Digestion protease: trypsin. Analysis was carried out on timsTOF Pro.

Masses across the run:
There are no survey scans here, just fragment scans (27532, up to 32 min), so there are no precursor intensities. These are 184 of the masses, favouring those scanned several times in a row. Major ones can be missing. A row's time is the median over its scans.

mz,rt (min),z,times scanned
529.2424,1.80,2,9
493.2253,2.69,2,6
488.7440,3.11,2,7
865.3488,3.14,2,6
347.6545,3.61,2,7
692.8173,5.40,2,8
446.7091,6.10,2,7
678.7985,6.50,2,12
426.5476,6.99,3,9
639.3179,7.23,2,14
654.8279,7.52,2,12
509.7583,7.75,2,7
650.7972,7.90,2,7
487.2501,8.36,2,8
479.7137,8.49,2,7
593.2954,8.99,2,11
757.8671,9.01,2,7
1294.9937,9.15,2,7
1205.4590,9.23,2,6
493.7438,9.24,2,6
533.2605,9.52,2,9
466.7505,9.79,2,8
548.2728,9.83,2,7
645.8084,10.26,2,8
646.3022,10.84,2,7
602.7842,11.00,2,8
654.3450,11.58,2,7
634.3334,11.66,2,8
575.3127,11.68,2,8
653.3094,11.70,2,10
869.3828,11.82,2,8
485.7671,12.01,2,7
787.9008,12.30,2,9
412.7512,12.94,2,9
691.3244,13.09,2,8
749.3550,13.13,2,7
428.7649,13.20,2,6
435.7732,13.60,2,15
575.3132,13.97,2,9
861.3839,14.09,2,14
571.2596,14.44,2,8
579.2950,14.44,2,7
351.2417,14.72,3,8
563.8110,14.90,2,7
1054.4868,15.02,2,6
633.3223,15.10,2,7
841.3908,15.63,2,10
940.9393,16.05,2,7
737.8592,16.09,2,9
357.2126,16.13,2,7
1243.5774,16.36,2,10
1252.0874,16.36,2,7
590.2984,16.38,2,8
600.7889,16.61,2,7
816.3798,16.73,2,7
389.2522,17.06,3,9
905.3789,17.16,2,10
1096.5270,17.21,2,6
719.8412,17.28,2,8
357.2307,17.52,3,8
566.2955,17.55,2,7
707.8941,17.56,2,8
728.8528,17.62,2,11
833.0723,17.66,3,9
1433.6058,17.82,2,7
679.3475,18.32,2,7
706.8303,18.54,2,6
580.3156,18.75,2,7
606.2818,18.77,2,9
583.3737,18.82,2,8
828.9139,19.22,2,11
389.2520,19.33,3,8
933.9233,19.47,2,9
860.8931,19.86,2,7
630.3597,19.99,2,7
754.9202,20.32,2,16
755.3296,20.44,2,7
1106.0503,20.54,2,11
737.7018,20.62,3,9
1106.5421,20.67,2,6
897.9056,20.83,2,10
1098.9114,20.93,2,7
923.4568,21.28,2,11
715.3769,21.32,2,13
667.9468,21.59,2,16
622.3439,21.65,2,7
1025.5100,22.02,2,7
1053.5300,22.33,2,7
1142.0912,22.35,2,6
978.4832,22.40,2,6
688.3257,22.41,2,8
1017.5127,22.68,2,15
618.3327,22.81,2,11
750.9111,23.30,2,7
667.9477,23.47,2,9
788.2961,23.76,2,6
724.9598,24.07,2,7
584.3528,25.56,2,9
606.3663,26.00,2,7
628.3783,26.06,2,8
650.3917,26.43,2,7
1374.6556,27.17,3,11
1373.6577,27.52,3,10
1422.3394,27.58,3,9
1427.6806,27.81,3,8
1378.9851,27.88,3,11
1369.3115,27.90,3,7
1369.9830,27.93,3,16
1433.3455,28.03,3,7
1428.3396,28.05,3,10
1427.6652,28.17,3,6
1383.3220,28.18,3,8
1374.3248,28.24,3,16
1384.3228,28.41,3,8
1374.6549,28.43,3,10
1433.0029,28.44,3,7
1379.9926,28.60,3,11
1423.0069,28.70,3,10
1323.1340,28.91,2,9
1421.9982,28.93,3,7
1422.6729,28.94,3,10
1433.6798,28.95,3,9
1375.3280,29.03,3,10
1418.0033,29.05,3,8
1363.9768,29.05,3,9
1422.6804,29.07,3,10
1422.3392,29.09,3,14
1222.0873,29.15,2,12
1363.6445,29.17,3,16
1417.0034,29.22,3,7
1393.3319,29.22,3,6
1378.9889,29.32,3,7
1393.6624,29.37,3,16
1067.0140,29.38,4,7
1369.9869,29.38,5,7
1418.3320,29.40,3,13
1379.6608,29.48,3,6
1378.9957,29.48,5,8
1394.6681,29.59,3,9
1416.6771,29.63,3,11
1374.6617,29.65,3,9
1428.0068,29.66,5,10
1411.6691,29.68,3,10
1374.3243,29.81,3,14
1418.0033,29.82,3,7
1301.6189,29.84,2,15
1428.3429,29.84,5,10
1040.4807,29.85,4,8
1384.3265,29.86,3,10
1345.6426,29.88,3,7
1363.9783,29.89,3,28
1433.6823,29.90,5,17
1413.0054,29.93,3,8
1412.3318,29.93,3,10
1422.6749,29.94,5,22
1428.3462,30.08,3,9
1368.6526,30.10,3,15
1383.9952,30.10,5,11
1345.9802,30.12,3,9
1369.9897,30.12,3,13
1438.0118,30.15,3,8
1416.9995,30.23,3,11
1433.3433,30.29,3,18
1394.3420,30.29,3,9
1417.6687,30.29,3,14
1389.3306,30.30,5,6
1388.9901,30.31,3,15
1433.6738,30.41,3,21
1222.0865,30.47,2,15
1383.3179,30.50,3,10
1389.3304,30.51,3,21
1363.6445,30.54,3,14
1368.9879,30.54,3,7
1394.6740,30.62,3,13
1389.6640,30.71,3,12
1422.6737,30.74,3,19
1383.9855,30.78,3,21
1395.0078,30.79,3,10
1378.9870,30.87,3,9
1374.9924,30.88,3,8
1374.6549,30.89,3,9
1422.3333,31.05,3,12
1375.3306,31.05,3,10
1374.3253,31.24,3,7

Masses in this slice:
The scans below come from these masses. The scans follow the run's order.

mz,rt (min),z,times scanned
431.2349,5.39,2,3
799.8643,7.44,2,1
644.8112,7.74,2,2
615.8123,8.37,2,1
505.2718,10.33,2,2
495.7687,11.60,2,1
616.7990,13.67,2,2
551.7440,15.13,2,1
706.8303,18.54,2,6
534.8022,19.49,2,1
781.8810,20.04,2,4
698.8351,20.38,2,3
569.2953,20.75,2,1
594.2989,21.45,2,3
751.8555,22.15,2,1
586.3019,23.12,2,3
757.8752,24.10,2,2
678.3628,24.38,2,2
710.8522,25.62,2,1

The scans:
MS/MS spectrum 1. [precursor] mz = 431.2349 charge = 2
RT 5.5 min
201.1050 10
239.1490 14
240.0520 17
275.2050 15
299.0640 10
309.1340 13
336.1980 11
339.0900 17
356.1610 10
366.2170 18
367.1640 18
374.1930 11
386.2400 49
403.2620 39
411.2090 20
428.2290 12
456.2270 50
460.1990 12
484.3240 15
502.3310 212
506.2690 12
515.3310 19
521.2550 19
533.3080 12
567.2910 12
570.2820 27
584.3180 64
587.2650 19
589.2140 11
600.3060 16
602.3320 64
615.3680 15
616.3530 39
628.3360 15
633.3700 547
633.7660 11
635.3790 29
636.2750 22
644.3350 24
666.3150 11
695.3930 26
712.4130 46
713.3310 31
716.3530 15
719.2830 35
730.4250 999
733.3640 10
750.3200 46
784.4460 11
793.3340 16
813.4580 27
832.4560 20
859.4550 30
Match: MPMVQKK (confidence 0.99)
What each peak is: 201.1050 [a2] | 275.2050 [y2] | 386.2400 [y3-17] | 403.2620 [y3] | 456.2270 [int(PMVQ)] | 484.3240 [y4-18] | 502.3310 [y4] | 584.3180 [int(PMVQK)] | 587.2650 [b5] | 616.3530 [y5-17] | 633.3700 [y5] | 730.4250 [y6]

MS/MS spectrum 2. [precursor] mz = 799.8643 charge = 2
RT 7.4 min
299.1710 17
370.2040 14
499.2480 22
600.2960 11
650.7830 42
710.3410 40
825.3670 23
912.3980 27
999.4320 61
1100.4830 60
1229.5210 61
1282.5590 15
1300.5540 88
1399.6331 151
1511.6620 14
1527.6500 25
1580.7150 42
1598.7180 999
Match: AQVAETSSDYDREK (confidence 0.99)
What each peak is: 299.1710 [b3] | 370.2040 [b4] | 499.2480 [b5] | 600.2960 [b6] | 650.7830 [y11^2+] | 710.3410 [y5] | 825.3670 [y6] | 912.3980 [y7] | 999.4320 [y8] | 1100.4830 [y9] | 1229.5210 [y10] | 1282.5590 [y11-18] | 1300.5540 [y11] | 1399.6331 [y12] | 1598.7180 [p]

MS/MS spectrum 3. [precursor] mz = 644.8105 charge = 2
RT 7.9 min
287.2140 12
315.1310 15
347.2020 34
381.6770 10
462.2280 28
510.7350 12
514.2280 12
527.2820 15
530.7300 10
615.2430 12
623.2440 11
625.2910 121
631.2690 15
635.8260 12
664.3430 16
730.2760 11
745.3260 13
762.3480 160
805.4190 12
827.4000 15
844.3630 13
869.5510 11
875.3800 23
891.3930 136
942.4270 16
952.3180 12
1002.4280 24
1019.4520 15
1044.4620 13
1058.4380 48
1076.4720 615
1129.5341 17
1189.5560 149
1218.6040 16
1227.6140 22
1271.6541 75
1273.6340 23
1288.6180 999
Match: VIGQEHYDTAR (confidence 0.99)
What each peak is: 315.1310 [int(GQE)] | 347.2020 [y3] | 381.6770 [y6^2+] | 462.2280 [y4] | 527.2820 [b5] | 625.2910 [y5] | 664.3430 [b6] | 745.3260 [y6-17] | 762.3480 [y6] | 827.4000 [b7] | 891.3930 [y7] | 942.4270 [b8] | 1002.4280 [y8-17] | 1019.4520 [y8] | 1076.4720 [y9] | 1189.5560 [y10] | 1288.6180 [p]

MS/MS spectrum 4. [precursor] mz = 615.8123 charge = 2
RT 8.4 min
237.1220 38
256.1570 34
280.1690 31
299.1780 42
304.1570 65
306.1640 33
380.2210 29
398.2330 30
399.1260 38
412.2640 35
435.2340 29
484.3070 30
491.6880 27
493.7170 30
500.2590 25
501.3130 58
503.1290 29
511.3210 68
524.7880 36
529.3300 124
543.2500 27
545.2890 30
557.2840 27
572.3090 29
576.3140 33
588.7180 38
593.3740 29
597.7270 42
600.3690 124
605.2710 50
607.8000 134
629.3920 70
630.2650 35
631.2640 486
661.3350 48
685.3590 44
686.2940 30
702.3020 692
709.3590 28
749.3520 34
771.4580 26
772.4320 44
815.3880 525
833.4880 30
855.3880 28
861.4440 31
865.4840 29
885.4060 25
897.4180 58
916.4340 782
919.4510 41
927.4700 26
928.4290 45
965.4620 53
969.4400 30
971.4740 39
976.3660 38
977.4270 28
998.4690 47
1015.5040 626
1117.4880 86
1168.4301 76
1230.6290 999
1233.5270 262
Match: SKVTIAPDDER (confidence 0.99)
What each peak is: 304.1570 [y2] | 398.2330 [b4-18] | 511.3210 [b5-18] | 529.3300 [b5] | 572.3090 [y10^2+] | 600.3690 [b6] | 631.2640 [y5] | 702.3020 [y6] | 815.3880 [y7] | 916.4340 [y8] | 927.4700 [b9] | 998.4690 [y9-17] | 1015.5040 [y9] | 1230.6290 [p]

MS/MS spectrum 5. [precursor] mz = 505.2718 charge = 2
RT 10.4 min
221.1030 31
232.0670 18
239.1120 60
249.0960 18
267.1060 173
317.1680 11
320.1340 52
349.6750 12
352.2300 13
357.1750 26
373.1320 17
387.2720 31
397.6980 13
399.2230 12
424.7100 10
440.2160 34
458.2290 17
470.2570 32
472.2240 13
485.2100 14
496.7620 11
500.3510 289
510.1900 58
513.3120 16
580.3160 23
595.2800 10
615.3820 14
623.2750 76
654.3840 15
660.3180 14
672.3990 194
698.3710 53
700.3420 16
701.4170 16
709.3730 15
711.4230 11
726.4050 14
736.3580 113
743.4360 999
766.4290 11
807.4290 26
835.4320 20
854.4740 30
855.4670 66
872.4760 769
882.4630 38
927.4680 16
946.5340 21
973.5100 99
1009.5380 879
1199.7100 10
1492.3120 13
Match: HEADALVVR (confidence 0.90); HEADAVLVR (confidence 0.10)
What each peak is (top candidate): 239.1120 [a2] | 249.0960 [b2-18] | 267.1060 [b2] | 320.1340 [b3-18] | 399.2230 [int(DALV)] | 496.7620 [p-17^2+] | 654.3840 [y6-18] | 672.3990 [y6] | 726.4050 [y7-17] | 736.3580 [b7] | 743.4360 [y7] | 807.4290 [a8] | 835.4320 [b8] | 854.4740 [y8-18] | 872.4760 [y8] | 1009.5380 [p]

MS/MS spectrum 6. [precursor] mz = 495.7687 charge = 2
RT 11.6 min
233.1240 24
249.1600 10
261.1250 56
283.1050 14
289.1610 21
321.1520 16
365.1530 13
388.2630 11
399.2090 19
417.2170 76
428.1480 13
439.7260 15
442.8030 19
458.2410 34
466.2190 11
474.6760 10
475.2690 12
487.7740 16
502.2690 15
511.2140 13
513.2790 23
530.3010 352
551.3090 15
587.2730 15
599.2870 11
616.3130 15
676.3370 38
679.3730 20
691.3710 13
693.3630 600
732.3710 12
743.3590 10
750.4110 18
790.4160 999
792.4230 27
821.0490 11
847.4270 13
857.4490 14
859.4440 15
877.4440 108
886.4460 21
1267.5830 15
Match: LSPYLQNR (confidence 0.99)
What each peak is: 289.1610 [y2] | 399.2090 [y3-18] | 417.2170 [y3] | 513.2790 [y4-17] | 530.3010 [y4] | 676.3370 [y5-17] | 693.3630 [y5] | 790.4160 [y6] | 859.4440 [y7-18] | 877.4440 [y7]

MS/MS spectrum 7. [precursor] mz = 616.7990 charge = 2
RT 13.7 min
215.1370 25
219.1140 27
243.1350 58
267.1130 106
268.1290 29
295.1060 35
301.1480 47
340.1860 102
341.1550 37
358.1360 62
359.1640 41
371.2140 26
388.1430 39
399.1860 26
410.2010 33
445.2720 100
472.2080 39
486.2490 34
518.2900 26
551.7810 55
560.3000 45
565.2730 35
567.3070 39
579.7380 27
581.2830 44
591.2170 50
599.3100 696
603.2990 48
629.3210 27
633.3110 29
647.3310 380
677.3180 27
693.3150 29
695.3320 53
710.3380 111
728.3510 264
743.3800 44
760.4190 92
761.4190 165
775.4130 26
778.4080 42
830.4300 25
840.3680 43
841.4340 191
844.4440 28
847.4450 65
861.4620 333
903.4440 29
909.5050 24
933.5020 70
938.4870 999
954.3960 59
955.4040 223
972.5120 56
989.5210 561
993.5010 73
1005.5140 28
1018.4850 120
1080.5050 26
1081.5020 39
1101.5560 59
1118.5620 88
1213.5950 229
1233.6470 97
Match: MYPLEPGSNPK (confidence 0.99)
What each peak is: 267.1130 [a2] | 295.1060 [b2] | 340.1860 [int(PLE)] | 599.3100 [y6] | 710.3380 [y7-18] | 728.3510 [y7] | 841.4340 [y8] | 938.4870 [y9] | 1101.5560 [y10]

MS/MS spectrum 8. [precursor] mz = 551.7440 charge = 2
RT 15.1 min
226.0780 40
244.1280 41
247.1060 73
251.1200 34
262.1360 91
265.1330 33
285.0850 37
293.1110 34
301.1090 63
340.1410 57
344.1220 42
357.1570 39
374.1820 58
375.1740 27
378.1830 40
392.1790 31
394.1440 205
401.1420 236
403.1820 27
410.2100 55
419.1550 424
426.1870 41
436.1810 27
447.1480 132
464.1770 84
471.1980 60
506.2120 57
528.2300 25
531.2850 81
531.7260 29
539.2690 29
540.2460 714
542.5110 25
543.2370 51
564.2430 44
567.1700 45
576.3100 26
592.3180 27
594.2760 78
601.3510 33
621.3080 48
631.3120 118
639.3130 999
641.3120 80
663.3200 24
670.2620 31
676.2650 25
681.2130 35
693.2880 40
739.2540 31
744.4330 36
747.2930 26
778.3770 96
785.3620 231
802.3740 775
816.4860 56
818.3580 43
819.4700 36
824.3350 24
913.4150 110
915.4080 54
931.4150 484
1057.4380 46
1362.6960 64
Match: GNEYVFMDK (confidence 0.99)
What each peak is: 244.1280 [y2-18] | 262.1360 [y2] | 293.1110 [int(EY)] | 301.1090 [b3] | 375.1740 [y3-18] | 378.1830 [int(VFM)] | 392.1790 [int(EYV)] | 436.1810 [a4] | 447.1480 [b4-17] | 464.1770 [b4] | 540.2460 [y4] | 543.2370 [p-17^2+] | 621.3080 [y5-18] | 639.3130 [y5] | 693.2880 [b6-17] | 785.3620 [y6-17] | 802.3740 [y6] | 824.3350 [b7-17] | 913.4150 [y7-18] | 931.4150 [y7]

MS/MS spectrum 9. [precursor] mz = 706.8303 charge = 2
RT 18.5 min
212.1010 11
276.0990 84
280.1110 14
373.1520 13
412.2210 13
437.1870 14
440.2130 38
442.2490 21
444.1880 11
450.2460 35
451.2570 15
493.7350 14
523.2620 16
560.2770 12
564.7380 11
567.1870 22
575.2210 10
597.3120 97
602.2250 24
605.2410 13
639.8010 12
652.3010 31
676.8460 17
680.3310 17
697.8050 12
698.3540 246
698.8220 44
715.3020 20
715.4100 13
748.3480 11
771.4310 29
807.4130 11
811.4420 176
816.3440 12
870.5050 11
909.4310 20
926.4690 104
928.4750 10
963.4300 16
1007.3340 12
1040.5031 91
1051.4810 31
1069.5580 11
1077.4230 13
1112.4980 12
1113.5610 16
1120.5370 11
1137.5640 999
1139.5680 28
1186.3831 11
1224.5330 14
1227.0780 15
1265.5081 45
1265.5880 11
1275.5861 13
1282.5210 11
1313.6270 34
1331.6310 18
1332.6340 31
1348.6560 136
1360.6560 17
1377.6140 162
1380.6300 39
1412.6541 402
Match: M[Oxidation]QPNDITFFQR (confidence 0.99)
What each peak is: 212.1010 [b2-64] | 276.0990 [b2] | 373.1520 [b3] | 440.2130 [int(PNDI)] | 450.2460 [y3] | 560.2770 [y9-18^2+] | 597.3120 [y4] | 602.2250 [b5] | 698.3540 [y5] | 715.3020 [b6] | 811.4420 [y6] | 816.3440 [b7] | 909.4310 [y7-17] | 926.4690 [y7] | 963.4300 [b8] | 1040.5031 [y8] | 1120.5370 [y9-17] | 1137.5640 [y9] | 1412.6541 [p]

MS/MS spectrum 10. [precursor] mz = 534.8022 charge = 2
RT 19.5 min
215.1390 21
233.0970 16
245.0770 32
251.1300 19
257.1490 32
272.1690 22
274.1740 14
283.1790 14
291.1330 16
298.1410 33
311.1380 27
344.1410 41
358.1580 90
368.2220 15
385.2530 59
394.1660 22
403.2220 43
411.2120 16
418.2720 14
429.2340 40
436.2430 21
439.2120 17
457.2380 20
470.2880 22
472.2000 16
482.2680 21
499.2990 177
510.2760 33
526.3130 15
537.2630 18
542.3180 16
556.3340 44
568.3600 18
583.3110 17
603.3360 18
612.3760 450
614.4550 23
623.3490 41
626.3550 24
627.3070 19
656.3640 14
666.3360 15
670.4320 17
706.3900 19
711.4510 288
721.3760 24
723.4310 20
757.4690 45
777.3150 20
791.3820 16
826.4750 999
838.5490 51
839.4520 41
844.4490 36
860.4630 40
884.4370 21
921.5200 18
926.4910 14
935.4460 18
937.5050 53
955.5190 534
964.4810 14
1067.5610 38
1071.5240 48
Match: IEDVLNLPR (confidence 0.99)
What each peak is: 215.1390 [a2] | 245.0770 [int(ED)] | 272.1690 [y2] | 344.1410 [int(EDV)] | 358.1580 [b3] | 368.2220 [y3-17] | 385.2530 [y3] | 429.2340 [a4] | 439.2120 [b4-18] | 457.2380 [b4] | 482.2680 [y4-17] | 499.2990 [y4] | 612.3760 [y5] | 666.3360 [b6-18] | 711.4510 [y6] | 826.4750 [y7] | 937.5050 [y8-18] | 955.5190 [y8]

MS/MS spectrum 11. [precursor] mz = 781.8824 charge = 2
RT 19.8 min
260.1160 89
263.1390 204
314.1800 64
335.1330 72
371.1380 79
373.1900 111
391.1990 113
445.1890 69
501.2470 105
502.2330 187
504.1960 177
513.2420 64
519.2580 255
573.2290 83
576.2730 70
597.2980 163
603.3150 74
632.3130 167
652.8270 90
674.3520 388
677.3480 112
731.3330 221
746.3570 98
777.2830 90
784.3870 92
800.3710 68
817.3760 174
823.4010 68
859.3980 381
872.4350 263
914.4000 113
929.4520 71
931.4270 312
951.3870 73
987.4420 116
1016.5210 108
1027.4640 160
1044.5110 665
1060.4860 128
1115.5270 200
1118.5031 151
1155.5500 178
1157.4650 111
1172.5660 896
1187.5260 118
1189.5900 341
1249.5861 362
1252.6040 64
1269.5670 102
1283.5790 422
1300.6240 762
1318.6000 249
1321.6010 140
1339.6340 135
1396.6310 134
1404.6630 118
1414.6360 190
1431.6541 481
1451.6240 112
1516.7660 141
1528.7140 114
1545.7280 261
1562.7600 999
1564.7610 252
Match: GQKPGEGYNIQQML (confidence 0.99)
What each peak is: 263.1390 [y2] | 314.1800 [b3] | 335.1330 [int(GYN)] | 373.1900 [y3-18] | 391.1990 [y3] | 501.2470 [y4-18] | 502.2330 [y4-17] | 519.2580 [y4] | 597.2980 [b6] | 817.3760 [b8] | 914.4000 [b9-17] | 931.4270 [b9] | 1027.4640 [b10-17] | 1044.5110 [b10] | 1155.5500 [b11-17] | 1172.5660 [b11] | 1249.5861 [y11] | 1283.5790 [b12-17] | 1300.6240 [b12] | 1414.6360 [b13-17] | 1431.6541 [b13] | 1562.7600 [p]

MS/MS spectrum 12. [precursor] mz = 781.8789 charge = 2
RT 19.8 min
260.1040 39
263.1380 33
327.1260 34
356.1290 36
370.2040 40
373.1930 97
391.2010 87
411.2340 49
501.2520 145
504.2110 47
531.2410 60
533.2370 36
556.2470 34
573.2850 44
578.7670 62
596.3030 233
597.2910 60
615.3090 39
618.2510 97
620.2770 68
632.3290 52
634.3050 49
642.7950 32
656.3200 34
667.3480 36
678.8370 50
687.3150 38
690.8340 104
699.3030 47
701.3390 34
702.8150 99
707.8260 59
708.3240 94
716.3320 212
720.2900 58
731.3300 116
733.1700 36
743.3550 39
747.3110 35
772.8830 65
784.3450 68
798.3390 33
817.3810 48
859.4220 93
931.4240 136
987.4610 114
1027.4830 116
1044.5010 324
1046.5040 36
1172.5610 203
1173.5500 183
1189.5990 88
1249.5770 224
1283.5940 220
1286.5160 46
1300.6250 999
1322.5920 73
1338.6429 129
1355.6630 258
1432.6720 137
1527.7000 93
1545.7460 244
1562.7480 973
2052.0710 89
The same precursor as scan 11 and at about the same time. Recurring here: scan 11's b8, b9, b10, b11, b12, y2, y3 and y11.
Match: GQKPGEGYNIQQML (confidence 0.99)
What each peak is: 263.1380 [y2] | 370.2040 [int(IQQ)] | 391.2010 [y3] | 411.2340 [b4] | 597.2910 [b6] | 615.3090 [y5-17] | 618.2510 [int(PGEGYN)] | 632.3290 [y5] | 707.8260 [b13-17^2+] | 708.3240 [b13-17^2+ M+1] | 716.3320 [b13^2+] | 772.8830 [p-18^2+] | 817.3810 [b8] | 931.4240 [b9] | 1027.4830 [b10-17] | 1044.5010 [b10] | 1172.5610 [b11] | 1249.5770 [y11] | 1283.5940 [b12-17] | 1300.6250 [b12] | 1562.7480 [p]

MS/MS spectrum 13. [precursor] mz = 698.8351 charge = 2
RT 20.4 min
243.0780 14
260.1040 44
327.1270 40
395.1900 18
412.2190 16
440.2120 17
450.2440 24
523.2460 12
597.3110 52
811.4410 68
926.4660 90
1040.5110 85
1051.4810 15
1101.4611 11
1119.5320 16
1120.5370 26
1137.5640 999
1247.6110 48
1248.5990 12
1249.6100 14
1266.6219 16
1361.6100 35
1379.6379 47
Relative to scan 9, the neutral mass is about 15.99 Da lighter. Shared peaks include that scan's y3, y4, y6, y7, y8 and y9. Moved by the same mass: scan 9's b2 to 260.1040.
Match: MQPNDITFFQR (confidence 0.99)
What each peak is: 243.0780 [b2-17] | 260.1040 [b2] | 327.1270 [int(PND)] | 440.2120 [int(PNDI)] | 450.2440 [y3] | 597.3110 [y4] | 811.4410 [y6] | 926.4660 [y7] | 1040.5110 [y8] | 1120.5370 [y9-17] | 1137.5640 [y9] | 1247.6110 [y10-18] | 1248.5990 [y10-17] | 1249.6100 [y10-17 M+1]

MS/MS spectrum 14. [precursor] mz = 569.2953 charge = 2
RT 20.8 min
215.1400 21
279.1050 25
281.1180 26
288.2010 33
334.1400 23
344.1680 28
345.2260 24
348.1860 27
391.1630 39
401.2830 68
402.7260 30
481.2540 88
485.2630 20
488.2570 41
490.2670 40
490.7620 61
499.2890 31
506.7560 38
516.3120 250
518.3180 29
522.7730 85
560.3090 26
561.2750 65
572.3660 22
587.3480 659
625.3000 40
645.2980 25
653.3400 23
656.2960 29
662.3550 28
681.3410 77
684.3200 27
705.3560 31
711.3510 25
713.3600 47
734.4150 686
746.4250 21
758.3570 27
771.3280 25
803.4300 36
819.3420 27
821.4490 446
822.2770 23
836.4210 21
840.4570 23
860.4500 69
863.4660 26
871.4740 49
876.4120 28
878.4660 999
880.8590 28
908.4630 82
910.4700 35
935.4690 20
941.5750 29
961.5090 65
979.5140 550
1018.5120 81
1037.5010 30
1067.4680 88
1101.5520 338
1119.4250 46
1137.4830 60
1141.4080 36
Match: GTTGSFADLLR (confidence 0.99)
What each peak is: 288.2010 [y2] | 334.1400 [int(FAD)] | 401.2830 [y3] | 481.2540 [y9-18^2+] | 490.2670 [y9^2+] | 499.2890 [y4-17] | 516.3120 [y4] | 587.3480 [y5] | 734.4150 [y6] | 803.4300 [y7-18] | 821.4490 [y7] | 860.4500 [y8-18] | 878.4660 [y8] | 961.5090 [y9-18] | 979.5140 [y9]

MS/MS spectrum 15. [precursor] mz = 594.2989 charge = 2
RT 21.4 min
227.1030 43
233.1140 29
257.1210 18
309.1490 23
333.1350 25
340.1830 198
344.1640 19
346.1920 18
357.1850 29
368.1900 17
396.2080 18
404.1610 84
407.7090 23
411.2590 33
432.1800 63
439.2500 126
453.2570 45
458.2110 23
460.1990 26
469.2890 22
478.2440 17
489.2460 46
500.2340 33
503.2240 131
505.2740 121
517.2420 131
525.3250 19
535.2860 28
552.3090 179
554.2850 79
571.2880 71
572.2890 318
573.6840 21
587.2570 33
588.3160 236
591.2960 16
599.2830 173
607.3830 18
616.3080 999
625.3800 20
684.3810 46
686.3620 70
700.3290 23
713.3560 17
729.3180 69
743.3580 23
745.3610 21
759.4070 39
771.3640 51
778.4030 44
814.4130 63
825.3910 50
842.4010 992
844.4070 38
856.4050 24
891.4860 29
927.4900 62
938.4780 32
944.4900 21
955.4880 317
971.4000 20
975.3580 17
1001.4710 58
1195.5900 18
Match: VM[Oxidation]GQALPELVD (confidence 0.99)
What each peak is: 227.1030 [int(PE)] | 233.1140 [y2] | 257.1210 [int(GQA)] | 340.1830 [int(LPE)] | 346.1920 [y3] | 368.1900 [b4-64] | 439.2500 [int(PELV)] | 503.2240 [b5] | 552.3090 [b6-64] | 554.2850 [y5-18] | 572.2890 [y5] | 588.3160 [a6] | 599.2830 [b6-17] | 616.3080 [b6] | 713.3560 [b7] | 778.4030 [b8-64] | 842.4010 [b8] | 891.4860 [b9-64] | 927.4900 [a9] | 955.4880 [b9]

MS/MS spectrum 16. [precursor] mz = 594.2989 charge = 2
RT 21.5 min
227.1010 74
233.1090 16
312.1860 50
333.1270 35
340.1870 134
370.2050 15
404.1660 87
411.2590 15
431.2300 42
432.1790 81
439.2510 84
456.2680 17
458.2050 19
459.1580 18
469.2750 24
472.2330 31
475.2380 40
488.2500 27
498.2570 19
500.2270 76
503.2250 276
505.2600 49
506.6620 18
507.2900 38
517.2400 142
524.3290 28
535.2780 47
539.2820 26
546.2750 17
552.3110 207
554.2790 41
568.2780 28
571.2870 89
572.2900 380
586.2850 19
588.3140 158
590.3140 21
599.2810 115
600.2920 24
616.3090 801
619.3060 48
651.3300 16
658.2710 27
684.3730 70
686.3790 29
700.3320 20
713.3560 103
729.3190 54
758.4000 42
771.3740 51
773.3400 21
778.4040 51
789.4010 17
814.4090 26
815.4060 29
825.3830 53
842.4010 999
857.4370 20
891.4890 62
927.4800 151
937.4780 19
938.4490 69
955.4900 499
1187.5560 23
Same precursor as scan 15 and at about the same time. Shared peaks include scan 15's b5, b6, b7, b8, b9, y2 and y5.
Match: VM[Oxidation]GQALPELVD (confidence 0.99)
What each peak is: 227.1010 [int(PE)] | 233.1090 [y2] | 340.1870 [int(LPE)] | 370.2050 [int(GQAL)] | 439.2510 [int(PELV)] | 475.2380 [y4] | 503.2250 [b5] | 552.3110 [b6-64] | 554.2790 [y5-18] | 572.2900 [y5] | 588.3140 [a6] | 599.2810 [b6-17] | 616.3090 [b6] | 713.3560 [b7] | 778.4040 [b8-64] | 814.4090 [a8] | 825.3830 [b8-17] | 842.4010 [b8] | 891.4890 [b9-64] | 937.4780 [b9-18] | 938.4490 [b9-17] | 955.4900 [b9]

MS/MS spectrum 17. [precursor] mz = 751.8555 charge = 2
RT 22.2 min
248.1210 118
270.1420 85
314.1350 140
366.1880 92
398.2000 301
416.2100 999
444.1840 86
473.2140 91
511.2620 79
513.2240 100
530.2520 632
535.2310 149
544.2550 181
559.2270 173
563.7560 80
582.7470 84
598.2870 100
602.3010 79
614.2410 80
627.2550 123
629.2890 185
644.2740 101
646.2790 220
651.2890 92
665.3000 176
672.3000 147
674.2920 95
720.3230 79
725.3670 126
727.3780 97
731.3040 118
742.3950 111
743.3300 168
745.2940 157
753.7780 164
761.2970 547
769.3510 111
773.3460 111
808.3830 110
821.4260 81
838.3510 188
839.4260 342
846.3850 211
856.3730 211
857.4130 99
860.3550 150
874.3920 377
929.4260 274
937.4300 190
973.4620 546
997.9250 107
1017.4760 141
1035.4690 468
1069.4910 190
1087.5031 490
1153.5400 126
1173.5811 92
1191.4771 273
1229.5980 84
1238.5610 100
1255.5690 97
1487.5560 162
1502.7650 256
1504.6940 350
Match: TTEWQDIVNPATQ (confidence 0.99)
What each peak is: 248.1210 [y2] | 270.1420 [int(PAT)] | 314.1350 [b3-18] | 398.2000 [y4-18] | 416.2100 [y4] | 444.1840 [int(EWQ)] | 513.2240 [y5-17] | 530.2520 [y5] | 646.2790 [b5] | 725.3670 [y7-17] | 742.3950 [y7] | 743.3300 [p-17^2+] | 761.2970 [b6] | 839.4260 [y8-18] | 856.3730 [b7-18] | 857.4130 [y8] | 874.3920 [b7] | 973.4620 [b8] | 1069.4910 [b9-18] | 1087.5031 [b9] | 1153.5400 [y10-18] | 1238.5610 [b11-17] | 1255.5690 [b11]

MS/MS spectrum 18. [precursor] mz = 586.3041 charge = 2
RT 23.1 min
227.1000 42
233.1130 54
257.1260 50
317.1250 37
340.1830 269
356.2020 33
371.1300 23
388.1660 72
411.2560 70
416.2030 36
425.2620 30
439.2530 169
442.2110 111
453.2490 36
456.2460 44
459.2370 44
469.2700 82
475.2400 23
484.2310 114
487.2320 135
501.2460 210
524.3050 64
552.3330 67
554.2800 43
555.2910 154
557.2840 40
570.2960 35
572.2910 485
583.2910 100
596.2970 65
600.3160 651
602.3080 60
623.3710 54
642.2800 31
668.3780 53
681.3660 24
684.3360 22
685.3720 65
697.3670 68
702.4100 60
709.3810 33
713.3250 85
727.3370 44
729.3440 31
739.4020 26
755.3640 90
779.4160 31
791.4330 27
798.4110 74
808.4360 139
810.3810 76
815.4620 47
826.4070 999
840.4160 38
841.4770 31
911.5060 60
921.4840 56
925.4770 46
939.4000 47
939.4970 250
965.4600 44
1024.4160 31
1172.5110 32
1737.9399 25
Against scan 15, the neutral mass is about 15.99 Da lighter. Shared peaks include scan 15's y2 and y5. Shifted by that mass: that scan's b5 to 487.2320, b6 to 600.3160, b7 to 697.3670, b8 to 826.4070, b9 to 939.4970.
Match: VMGQALPELVD (confidence 0.99)
What each peak is: 227.1000 [int(PE)] | 233.1130 [y2] | 257.1260 [int(GQA)] | 317.1250 [int(MGQ)] | 340.1830 [int(LPE)] | 388.1660 [int(MGQA)] | 439.2530 [int(PELV)] | 459.2370 [a5] | 475.2400 [y4] | 487.2320 [b5] | 554.2800 [y5-18] | 572.2910 [y5] | 583.2910 [b6-17] | 600.3160 [b6] | 685.3720 [y6] | 697.3670 [b7] | 798.4110 [a8] | 826.4070 [b8] | 911.5060 [a9] | 921.4840 [b9-18] | 939.4970 [b9]

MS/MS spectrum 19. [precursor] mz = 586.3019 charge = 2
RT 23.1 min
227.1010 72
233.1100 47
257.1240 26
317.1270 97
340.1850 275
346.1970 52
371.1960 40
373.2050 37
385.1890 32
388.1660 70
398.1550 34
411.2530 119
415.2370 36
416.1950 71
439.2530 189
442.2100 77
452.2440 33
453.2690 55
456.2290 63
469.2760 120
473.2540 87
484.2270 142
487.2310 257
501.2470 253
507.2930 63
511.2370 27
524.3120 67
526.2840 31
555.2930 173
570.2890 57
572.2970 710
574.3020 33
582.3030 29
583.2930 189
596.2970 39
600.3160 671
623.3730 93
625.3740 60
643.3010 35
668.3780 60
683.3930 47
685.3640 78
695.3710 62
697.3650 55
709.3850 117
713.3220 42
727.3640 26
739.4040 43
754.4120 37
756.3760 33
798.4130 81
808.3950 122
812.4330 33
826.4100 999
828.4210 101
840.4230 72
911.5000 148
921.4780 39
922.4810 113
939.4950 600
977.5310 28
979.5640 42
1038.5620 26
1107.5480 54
Same precursor as scan 18 and at about the same time. Recurring here: that scan's b5, b6, b7, b8, b9, y2 and y5.
Match: VMGQALPELVD (confidence 0.99)
What each peak is: 227.1010 [int(PE)] | 233.1100 [y2] | 257.1240 [int(GQA)] | 317.1270 [int(MGQ)] | 340.1850 [int(LPE)] | 346.1970 [y3] | 388.1660 [int(MGQA)] | 416.1950 [b4] | 439.2530 [int(PELV)] | 453.2690 [int(LPEL)] | 487.2310 [b5] | 572.2970 [y5] | 582.3030 [b6-18] | 583.2930 [b6-17] | 600.3160 [b6] | 697.3650 [b7] | 798.4130 [a8] | 808.3950 [b8-18] | 826.4100 [b8] | 911.5000 [a9] | 921.4780 [b9-18] | 939.4950 [b9] | 1038.5620 [b10]

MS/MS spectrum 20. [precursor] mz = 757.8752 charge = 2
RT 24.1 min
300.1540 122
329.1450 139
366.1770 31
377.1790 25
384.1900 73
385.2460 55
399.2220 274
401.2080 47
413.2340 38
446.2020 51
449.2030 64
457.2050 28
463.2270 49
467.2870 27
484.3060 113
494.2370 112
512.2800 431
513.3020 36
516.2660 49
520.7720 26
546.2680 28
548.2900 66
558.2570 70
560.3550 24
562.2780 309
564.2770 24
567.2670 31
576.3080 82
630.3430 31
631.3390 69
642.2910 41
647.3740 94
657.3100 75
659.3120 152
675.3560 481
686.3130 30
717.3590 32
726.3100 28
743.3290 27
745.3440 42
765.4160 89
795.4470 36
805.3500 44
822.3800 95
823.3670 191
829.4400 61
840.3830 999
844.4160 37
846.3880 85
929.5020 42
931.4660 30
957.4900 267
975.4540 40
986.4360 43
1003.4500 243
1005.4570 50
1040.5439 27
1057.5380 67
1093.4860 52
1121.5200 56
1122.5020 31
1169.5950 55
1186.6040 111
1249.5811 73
Match: VIADIYPGQTQFY (confidence 0.99)
What each peak is: 300.1540 [int(IAD)] | 329.1450 [y2] | 377.1790 [int(TQF)] | 399.2220 [b4] | 413.2340 [int(IADI)] | 446.2020 [int(YPGQ)] | 457.2050 [y3] | 558.2570 [y4] | 647.3740 [a6] | 659.3120 [int(PGQTQF)] | 675.3560 [b6] | 686.3130 [y5] | 726.3100 [y6-17] | 743.3290 [y6] | 822.3800 [y7-18] | 823.3670 [y7-17] | 829.4400 [b8] | 840.3830 [y7] | 929.5020 [a9] | 957.4900 [b9] | 986.4360 [y8-17] | 1003.4500 [y8] | 1040.5439 [b10-18] | 1169.5950 [b11-17] | 1186.6040 [b11]

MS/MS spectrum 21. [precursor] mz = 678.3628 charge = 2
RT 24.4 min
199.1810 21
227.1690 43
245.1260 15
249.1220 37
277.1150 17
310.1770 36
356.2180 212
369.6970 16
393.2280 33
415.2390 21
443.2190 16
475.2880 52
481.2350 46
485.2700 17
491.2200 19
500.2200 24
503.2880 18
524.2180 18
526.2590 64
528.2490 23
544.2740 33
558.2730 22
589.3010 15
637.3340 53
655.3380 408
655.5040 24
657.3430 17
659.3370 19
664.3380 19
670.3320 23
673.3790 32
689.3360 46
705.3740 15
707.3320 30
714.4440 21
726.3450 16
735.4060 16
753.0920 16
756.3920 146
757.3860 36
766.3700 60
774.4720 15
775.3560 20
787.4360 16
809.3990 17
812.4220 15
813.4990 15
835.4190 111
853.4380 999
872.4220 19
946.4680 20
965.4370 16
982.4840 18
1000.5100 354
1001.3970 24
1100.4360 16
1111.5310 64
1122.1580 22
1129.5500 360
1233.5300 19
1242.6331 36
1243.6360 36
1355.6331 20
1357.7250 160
Match: LLEFPTPFTYK (confidence 0.99)
What each peak is: 199.1810 [a2] | 245.1260 [int(FP)] | 249.1220 [int(FT)] | 277.1150 [int(EF)] | 310.1770 [y2] | 356.2180 [b3] | 369.6970 [y6-18^2+] | 475.2880 [a4] | 485.2700 [b4-18] | 503.2880 [b4] | 544.2740 [int(PTPFT)] | 637.3340 [y5-18] | 655.3380 [y5] | 707.3320 [int(PTPFTY)] | 756.3920 [y6] | 835.4190 [y7-18] | 853.4380 [y7] | 982.4840 [y8-18] | 1000.5100 [y8] | 1111.5310 [y9-18] | 1129.5500 [y9] | 1242.6331 [y10] | 1243.6360 [y10 M+1]

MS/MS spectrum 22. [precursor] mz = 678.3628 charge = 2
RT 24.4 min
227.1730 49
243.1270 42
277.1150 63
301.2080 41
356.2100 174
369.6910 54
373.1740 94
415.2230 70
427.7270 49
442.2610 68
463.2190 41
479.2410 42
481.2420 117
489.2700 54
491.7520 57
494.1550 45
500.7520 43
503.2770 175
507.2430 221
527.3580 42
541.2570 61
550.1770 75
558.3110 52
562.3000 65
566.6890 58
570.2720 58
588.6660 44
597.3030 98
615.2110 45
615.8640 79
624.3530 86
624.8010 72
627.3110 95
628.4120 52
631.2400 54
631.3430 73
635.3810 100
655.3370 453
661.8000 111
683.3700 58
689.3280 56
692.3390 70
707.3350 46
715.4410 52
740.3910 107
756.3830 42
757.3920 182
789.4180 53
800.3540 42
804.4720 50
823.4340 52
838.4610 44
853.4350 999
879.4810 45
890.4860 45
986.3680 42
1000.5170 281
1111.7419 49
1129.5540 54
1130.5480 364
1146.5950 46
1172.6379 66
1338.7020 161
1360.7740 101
Same precursor as scan 21 and at about the same time. Shared peaks include that scan's b3, b4, y5, y6, y7, y8 and y9.
Match: LLEFPTPFTYK (confidence 0.99)
What each peak is: 227.1730 [b2] | 356.2100 [b3] | 369.6910 [y6-18^2+] | 491.7520 [y8-18^2+] | 500.7520 [y8^2+] | 503.2770 [b4] | 541.2570 [y4-17] | 655.3370 [y5] | 683.3700 [b6-18] | 707.3350 [int(PTPFTY)] | 756.3830 [y6] | 853.4350 [y7] | 1000.5170 [y8] | 1129.5540 [y9]

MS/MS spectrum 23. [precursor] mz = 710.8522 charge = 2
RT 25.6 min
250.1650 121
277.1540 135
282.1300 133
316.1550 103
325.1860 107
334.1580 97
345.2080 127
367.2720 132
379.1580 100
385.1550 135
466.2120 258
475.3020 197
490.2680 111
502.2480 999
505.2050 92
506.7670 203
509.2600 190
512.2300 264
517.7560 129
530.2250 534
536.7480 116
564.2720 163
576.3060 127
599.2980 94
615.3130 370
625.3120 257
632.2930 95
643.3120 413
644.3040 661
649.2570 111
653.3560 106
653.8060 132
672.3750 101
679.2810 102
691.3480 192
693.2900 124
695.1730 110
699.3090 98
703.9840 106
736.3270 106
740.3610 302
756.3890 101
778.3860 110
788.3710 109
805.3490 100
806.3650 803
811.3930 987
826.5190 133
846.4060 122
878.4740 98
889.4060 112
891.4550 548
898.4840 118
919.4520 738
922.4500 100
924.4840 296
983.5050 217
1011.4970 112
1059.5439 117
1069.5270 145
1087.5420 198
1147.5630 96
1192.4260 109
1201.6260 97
Match: IYPVMSDIPALSD (confidence 0.70)
What each peak is: 277.1540 [b2] | 334.1580 [y3] | 502.2480 [y5] | 530.2250 [int(PVMSD)] | 643.3120 [int(PVMSDI)] | 691.3480 [b6] | 806.3650 [b7] | 891.4550 [a8] | 919.4520 [b8] | 1059.5439 [a10] | 1069.5270 [b10-18] | 1087.5420 [b10]

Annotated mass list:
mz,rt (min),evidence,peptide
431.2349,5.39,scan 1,MPMVQKK
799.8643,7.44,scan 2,AQVAETSSDYDREK
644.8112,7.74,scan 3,VIGQEHYDTAR
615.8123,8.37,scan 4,SKVTIAPDDER
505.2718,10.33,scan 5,HEADALVVR
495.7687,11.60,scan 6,LSPYLQNR
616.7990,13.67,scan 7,MYPLEPGSNPK
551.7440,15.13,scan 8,GNEYVFMDK
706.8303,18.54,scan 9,M[Oxidation]QPNDITFFQR
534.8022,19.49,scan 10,IEDVLNLPR
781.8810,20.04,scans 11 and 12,GQKPGEGYNIQQML
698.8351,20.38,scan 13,MQPNDITFFQR
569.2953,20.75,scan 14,GTTGSFADLLR
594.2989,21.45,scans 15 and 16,VM[Oxidation]GQALPELVD
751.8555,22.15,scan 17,TTEWQDIVNPATQ
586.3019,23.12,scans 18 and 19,VMGQALPELVD
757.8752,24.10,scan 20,VIADIYPGQTQFY
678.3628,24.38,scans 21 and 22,LLEFPTPFTYK
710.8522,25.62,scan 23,IYPVMSDIPALSD (uncertain)